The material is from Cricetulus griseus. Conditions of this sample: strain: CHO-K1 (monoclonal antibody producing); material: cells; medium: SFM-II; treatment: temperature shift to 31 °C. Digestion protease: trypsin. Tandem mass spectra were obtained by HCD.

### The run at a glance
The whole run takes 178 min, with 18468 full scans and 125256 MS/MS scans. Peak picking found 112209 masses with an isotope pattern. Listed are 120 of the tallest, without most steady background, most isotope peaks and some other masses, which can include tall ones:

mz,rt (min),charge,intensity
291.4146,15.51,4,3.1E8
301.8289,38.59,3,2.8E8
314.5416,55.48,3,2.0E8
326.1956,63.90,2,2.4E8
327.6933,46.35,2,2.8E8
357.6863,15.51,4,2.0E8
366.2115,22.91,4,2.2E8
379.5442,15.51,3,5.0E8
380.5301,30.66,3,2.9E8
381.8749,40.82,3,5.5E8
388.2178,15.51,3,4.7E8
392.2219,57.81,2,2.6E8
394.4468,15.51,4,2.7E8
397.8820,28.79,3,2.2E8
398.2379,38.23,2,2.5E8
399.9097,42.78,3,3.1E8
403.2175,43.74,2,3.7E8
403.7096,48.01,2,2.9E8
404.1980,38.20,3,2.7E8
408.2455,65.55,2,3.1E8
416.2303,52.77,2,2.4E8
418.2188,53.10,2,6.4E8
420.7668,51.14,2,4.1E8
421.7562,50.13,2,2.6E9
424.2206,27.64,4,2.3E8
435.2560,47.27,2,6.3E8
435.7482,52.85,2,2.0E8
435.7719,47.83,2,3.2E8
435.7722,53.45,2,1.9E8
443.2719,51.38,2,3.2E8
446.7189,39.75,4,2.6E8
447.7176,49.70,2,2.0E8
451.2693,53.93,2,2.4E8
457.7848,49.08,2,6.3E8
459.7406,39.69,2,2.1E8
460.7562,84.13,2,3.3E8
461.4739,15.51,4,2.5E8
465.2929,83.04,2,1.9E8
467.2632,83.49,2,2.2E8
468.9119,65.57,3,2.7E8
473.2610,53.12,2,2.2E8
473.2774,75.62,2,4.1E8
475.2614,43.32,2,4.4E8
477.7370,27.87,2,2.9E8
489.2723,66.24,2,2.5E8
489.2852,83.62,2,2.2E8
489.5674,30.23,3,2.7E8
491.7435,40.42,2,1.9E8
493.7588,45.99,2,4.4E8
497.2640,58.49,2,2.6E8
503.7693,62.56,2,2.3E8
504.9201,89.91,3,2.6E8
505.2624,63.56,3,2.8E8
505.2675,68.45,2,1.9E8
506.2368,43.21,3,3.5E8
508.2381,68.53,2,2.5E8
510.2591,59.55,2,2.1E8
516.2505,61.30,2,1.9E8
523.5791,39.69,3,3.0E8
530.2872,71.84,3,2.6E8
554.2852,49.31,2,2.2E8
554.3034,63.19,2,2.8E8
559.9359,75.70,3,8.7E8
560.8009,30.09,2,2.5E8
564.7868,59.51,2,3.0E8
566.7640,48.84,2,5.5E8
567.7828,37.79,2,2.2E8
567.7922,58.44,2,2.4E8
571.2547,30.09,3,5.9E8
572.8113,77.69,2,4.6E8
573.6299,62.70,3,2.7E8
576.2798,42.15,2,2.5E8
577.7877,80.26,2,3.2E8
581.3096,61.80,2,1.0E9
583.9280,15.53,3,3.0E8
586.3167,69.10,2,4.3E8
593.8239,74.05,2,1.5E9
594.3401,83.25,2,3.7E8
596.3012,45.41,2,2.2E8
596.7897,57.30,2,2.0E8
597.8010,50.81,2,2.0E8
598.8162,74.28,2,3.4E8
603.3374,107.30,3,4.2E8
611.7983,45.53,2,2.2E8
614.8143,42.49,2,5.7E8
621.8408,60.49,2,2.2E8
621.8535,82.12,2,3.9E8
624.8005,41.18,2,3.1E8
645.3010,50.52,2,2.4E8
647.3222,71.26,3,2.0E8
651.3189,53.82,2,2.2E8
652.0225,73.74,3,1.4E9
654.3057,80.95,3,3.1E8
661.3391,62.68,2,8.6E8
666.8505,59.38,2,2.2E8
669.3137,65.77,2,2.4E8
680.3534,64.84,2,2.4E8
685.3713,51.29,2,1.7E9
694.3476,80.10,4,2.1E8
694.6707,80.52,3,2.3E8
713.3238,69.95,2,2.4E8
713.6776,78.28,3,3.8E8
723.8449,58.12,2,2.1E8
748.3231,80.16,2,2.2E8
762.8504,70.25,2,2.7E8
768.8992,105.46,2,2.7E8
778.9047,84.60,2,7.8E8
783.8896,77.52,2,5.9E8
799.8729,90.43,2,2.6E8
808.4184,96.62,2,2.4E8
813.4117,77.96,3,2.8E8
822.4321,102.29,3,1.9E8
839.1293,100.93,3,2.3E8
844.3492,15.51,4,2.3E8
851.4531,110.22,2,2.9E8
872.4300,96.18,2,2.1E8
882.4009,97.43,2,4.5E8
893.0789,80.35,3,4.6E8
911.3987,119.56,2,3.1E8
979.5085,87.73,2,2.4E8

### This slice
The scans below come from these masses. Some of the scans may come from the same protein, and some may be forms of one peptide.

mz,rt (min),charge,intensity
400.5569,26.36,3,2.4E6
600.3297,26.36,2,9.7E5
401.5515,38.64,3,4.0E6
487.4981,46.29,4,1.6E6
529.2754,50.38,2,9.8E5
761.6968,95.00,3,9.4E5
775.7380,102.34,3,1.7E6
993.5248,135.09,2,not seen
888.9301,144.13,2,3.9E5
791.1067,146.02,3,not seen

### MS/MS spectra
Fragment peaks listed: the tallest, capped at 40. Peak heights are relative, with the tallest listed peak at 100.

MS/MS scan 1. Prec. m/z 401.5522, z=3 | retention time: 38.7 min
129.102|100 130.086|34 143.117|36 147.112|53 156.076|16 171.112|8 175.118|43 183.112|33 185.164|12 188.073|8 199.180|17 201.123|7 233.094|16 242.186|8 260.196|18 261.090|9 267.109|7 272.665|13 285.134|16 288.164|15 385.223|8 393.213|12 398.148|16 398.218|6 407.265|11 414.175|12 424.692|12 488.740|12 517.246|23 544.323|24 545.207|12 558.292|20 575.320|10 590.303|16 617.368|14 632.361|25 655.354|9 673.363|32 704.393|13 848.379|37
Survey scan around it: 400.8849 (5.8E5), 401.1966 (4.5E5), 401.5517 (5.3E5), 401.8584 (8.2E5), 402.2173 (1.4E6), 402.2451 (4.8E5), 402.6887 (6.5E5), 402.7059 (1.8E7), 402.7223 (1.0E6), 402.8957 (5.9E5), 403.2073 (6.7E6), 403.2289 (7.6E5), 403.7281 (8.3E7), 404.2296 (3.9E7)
Fragment annotation: 147.112 y1 | 848.379 y7 | 424.692 y7 2+ | 488.740 y8 2+ | 129.102 y1-H2O | 130.086 y1-NH3 | 199.180 a2
Candidates:
1) LLKPEC(cam)SLDK	high, 85%
Source protein: Stalled ribosome sensor GCN1 (Gcn1, A0A8C2LJ24)

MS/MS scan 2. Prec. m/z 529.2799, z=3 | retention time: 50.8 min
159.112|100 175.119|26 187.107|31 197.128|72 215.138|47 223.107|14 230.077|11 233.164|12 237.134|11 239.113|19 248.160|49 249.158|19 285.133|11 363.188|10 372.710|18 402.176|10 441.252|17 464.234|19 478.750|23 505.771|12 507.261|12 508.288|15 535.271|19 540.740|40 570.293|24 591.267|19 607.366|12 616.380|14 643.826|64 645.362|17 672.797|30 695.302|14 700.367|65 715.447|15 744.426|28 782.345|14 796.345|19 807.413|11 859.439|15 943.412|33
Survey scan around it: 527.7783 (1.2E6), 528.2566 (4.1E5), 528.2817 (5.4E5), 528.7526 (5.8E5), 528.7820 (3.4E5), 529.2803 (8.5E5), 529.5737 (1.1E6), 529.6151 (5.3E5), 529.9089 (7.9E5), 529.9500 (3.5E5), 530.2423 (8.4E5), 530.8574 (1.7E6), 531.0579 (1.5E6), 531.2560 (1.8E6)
Fragment annotation: 175.119 y1 | 645.362 y5 | 744.426 y6 | 441.252 y7 2+ | 505.771 y8 2+ | 570.293 y9 2+ | 643.826 y10 2+ | 700.367 y11 2+ | 187.107 b2 | 159.112 a2
Candidates:
1) SVIFEEHVDKINR	very high, 99%
Source protein: 3-hydroxyisobutyryl-CoA hydrolase (Hibch, A0A8C2M4P8)
Likely co-fragmented peptide: EIYTHFTC(cam)ATDTK [z=3] - 248.160 y2 | 363.188 y3 | 464.234 y4 | 535.271 y5 | 695.302 y6 | 796.345 y7 | 943.412 y8

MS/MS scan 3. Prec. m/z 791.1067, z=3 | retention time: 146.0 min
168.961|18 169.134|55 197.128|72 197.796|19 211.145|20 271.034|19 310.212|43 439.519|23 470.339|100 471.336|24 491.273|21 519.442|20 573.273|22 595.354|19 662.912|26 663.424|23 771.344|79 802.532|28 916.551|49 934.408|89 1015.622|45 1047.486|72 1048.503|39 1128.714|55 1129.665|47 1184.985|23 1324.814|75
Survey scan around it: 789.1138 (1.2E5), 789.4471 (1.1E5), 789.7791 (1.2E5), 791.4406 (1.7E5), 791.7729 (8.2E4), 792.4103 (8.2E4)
Fragment annotation: 470.339 y4 | 916.551 y8 | 1015.622 y9 | 1128.714 y10 | 1324.814 y12 | 662.912 y12 2+ | 771.344 b7 | 934.408 b8 | 1047.486 b9 | 169.134 internal PV-CO | 197.128 internal PV | 211.145 internal IP | 310.212 internal IPV
Candidates:
1) NPC(cam)GLTQYIPVLVDAFLPLLK	high, 90%
Source protein: Stalled ribosome sensor GCN1 (Gcn1, A0A8C2LJ24)

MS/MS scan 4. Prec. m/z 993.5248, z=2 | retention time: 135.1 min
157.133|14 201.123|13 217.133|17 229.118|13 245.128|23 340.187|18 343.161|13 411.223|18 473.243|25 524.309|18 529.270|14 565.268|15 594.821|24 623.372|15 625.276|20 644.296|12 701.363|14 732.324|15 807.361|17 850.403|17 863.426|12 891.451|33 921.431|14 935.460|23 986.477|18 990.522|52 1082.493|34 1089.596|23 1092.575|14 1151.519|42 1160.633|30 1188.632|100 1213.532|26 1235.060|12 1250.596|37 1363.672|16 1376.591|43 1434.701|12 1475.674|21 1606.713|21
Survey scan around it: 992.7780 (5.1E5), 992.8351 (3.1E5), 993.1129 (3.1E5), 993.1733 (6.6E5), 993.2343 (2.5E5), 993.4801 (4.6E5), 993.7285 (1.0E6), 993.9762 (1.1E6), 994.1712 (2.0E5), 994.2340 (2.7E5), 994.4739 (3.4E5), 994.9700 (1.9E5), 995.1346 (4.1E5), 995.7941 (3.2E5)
Fragment annotation: 565.268 y5 | 850.403 y8 | 921.431 y9 | 1151.519 y11 | 1250.596 y12 | 1363.672 y13 | 1434.701 y14 | 623.372 b6
Candidates:
1) VLPLEALVTEAGEVTEMGK	high, 90%
Source protein: Stalled ribosome sensor GCN1 (Gcn1, A0A8C2LJ24)

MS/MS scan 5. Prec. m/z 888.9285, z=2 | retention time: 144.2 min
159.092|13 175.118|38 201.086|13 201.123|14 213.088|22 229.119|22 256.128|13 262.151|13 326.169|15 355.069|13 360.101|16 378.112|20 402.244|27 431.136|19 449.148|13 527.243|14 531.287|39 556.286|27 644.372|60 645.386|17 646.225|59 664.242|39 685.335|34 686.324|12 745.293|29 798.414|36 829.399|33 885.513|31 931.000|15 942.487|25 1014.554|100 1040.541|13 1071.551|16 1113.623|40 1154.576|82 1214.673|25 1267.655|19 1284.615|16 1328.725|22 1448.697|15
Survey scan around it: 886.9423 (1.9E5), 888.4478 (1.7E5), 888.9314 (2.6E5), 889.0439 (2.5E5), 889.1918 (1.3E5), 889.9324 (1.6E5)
Fragment annotation: 175.118 y1 | 402.244 y3 | 531.287 y4 | 644.372 y5 | 885.513 y7 | 1014.554 y8 | 1113.623 y9 | 1214.673 y10 | 1328.725 y11 | 378.112 b3 | 449.148 b4 | 664.242 b6 | 360.101 b3-H2O | 431.136 b4-H2O | 646.225 b6-H2O | 745.293 b7-H2O | 201.123 internal TV | 229.119 internal VE
Candidates:
1) C(pyrocam)FSANTVEQIIENLR	moderate, 70%
Source protein: 3-hydroxyisobutyryl-CoA hydrolase (Hibch, A0A8C2M4P8), if the peptide is right

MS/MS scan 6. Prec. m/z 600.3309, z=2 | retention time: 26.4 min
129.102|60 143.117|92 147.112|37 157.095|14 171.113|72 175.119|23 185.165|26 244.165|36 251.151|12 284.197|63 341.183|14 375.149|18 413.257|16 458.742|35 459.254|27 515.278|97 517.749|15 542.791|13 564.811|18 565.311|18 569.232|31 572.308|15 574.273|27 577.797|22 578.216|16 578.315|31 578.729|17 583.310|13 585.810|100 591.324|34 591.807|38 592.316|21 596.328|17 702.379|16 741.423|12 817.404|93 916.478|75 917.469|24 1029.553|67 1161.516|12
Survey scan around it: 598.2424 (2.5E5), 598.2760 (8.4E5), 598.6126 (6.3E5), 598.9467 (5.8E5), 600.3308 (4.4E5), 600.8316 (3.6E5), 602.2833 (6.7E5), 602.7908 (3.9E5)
Fragment annotation: 147.112 y1 | 244.165 y2 | 459.254 y4 | 574.273 y5 | 702.379 y6 | 817.404 y7 | 916.478 y8 | 458.742 y8 2+ | 1029.553 y9 | 515.278 y9 2+ | 564.811 y10 2+ | 171.113 b2 | 284.197 b3 | 741.423 b7 | 129.102 y1-H2O | 143.117 a2 | 591.324 parent-H2O 2+ | 565.311 y10 2+ M+1
Candidates:
1) AVLVDKDQSPK	very high, 99%
Source protein: 3-hydroxyisobutyryl-CoA hydrolase (Hibch, A0A8C2M4P8)

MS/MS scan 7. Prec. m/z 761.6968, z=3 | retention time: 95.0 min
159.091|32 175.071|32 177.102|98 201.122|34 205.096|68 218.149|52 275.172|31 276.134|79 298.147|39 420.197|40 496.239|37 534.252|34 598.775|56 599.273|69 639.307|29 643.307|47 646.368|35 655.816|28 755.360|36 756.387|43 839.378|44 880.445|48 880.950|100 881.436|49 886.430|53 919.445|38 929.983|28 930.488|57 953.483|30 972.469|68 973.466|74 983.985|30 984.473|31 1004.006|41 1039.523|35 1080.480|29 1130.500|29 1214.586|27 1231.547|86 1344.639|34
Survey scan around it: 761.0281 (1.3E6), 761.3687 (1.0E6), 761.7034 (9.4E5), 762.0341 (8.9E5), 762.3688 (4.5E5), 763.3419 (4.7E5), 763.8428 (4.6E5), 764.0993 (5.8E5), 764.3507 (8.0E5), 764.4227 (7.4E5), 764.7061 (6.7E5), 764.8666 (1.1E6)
Fragment annotation: 886.430 y7 | 1130.500 y9 | 1231.547 y10 | 953.483 b8 | 159.091 imm(W)
Candidates:
1) WKPANLNEVTDEDLNSYFK	low, 60%
Source protein: 3-hydroxyisobutyryl-CoA hydrolase (Hibch, A0A8C2M4P8), if the peptide is right
Likely co-fragmented peptide: DSIEKEHVEEISELFYDAK [z=3] - 218.149 y2 | 496.239 y4 | 643.307 y5 | 972.469 y8 | 1214.586 y10

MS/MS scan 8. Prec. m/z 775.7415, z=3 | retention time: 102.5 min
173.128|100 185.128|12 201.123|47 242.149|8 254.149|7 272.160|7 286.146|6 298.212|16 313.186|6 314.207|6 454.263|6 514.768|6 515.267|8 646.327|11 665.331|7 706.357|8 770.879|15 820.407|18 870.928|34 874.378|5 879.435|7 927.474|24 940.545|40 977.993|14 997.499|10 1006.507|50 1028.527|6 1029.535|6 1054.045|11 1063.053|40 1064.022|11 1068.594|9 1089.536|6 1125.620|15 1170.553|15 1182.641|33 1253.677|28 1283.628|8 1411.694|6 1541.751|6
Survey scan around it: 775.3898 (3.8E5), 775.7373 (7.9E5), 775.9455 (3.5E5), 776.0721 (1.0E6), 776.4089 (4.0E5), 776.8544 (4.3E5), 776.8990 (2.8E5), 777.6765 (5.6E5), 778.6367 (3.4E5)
Fragment annotation: 879.435 y7 | 1170.553 y9 | 1283.628 y10 | 1411.694 y11 | 706.357 y11 2+ | 770.879 y12 2+ | 820.407 y13 2+ | 870.928 y14 2+ | 927.474 y15 2+ | 977.993 y16 2+ | 1006.507 y17 2+ | 1063.053 y18 2+ | 201.123 b2 | 314.207 b3 | 997.499 y17-H2O 2+ | 1054.045 y18-H2O 2+ | 454.263 b5-H2O | 173.128 a2 | 242.149 internal QI | 254.149 internal LGT-H2O | 272.160 internal LGT
Candidates:
1) SILGTLTVEQIYQDRDQFAK	very high, 99%
Source protein: Flotillin (Flot2, G3I7X1)

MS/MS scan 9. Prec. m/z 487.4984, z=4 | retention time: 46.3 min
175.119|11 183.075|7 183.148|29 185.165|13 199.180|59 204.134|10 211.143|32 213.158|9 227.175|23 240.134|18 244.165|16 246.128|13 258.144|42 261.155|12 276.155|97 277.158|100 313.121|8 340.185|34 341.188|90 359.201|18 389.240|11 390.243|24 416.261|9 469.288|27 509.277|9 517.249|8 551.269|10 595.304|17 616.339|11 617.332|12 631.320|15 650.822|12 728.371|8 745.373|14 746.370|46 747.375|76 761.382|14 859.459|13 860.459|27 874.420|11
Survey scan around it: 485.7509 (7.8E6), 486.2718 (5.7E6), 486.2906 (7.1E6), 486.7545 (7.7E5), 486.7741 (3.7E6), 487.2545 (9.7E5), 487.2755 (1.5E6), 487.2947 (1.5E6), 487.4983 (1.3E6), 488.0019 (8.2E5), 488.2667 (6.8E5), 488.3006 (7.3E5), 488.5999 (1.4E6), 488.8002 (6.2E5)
Fragment annotation: 175.119 y1 | 416.261 y3 | 616.339 y5 | 859.459 y7 | 595.304 y10 2+ | 517.249 b4 | 469.288 y4-H2O | 551.269 y9-NH3 2+ | 650.822 y11-NH3 2+ | 240.134 b2-NH3
Candidates:
1) QKEMLQAQMDKEAQIR	high, 90%
Source protein: Stalled ribosome sensor GCN1 (Gcn1, A0A8C2LJ24)

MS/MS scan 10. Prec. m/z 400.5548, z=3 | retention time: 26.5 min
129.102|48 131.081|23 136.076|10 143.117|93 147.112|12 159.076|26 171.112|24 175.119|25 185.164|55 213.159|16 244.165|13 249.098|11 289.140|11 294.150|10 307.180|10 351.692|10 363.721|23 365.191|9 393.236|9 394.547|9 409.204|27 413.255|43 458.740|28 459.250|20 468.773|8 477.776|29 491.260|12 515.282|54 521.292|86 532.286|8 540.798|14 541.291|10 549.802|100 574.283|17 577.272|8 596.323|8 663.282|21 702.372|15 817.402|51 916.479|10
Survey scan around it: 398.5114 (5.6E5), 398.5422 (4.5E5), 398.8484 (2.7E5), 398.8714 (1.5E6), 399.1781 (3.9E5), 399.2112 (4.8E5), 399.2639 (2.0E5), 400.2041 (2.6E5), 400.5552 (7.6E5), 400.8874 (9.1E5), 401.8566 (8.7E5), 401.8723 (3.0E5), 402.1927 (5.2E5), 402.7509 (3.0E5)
Same neutral mass as scan 6, at another charge and at about the same time. Recurring here: that scan's y2, y4, y5, y6, y7, y8, y8 2+ and y9 2+.
Fragment annotation: 147.112 y1 | 244.165 y2 | 459.250 y4 | 574.283 y5 | 702.372 y6 | 351.692 y6 2+ | 817.402 y7 | 409.204 y7 2+ | 916.479 y8 | 458.740 y8 2+ | 515.282 y9 2+ | 171.112 b2 | 129.102 y1-H2O | 143.117 a2
Candidates:
1) AVLVDKDQSPK	high, 90%
Source protein: 3-hydroxyisobutyryl-CoA hydrolase (Hibch, A0A8C2M4P8)

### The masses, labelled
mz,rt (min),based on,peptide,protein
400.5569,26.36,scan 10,AVLVDKDQSPK,Hibch
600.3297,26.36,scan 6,AVLVDKDQSPK,Hibch
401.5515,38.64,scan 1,LLKPEC(cam)SLDK,Gcn1
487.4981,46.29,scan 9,QKEMLQAQMDKEAQIR,Gcn1
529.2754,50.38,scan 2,SVIFEEHVDKINR,Hibch
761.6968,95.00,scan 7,WKPANLNEVTDEDLNSYFK (uncertain),"Hibch, if the peptide is right"
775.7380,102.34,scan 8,SILGTLTVEQIYQDRDQFAK,Flot2
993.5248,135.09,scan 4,VLPLEALVTEAGEVTEMGK,Gcn1
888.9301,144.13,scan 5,C(pyrocam)FSANTVEQIIENLR (uncertain),"Hibch, if the peptide is right"
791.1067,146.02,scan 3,NPC(cam)GLTQYIPVLVDAFLPLLK,Gcn1

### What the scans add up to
- Scans 1, 3, 4 and 9: 4 peptides of Stalled ribosome sensor GCN1 (Gcn1, A0A8C2LJ24). These scans cover residues 617-635, 830-845, 869-889 and 927-936 of its 2672 residues.
- Scans 2, 6 and 10: 2 peptides of 3-hydroxyisobutyryl-CoA hydrolase (Hibch, A0A8C2M4P8). These scans cover residues 257-269 and 347-357 of its 385 residues. Scans 5 and 7 may belong here too.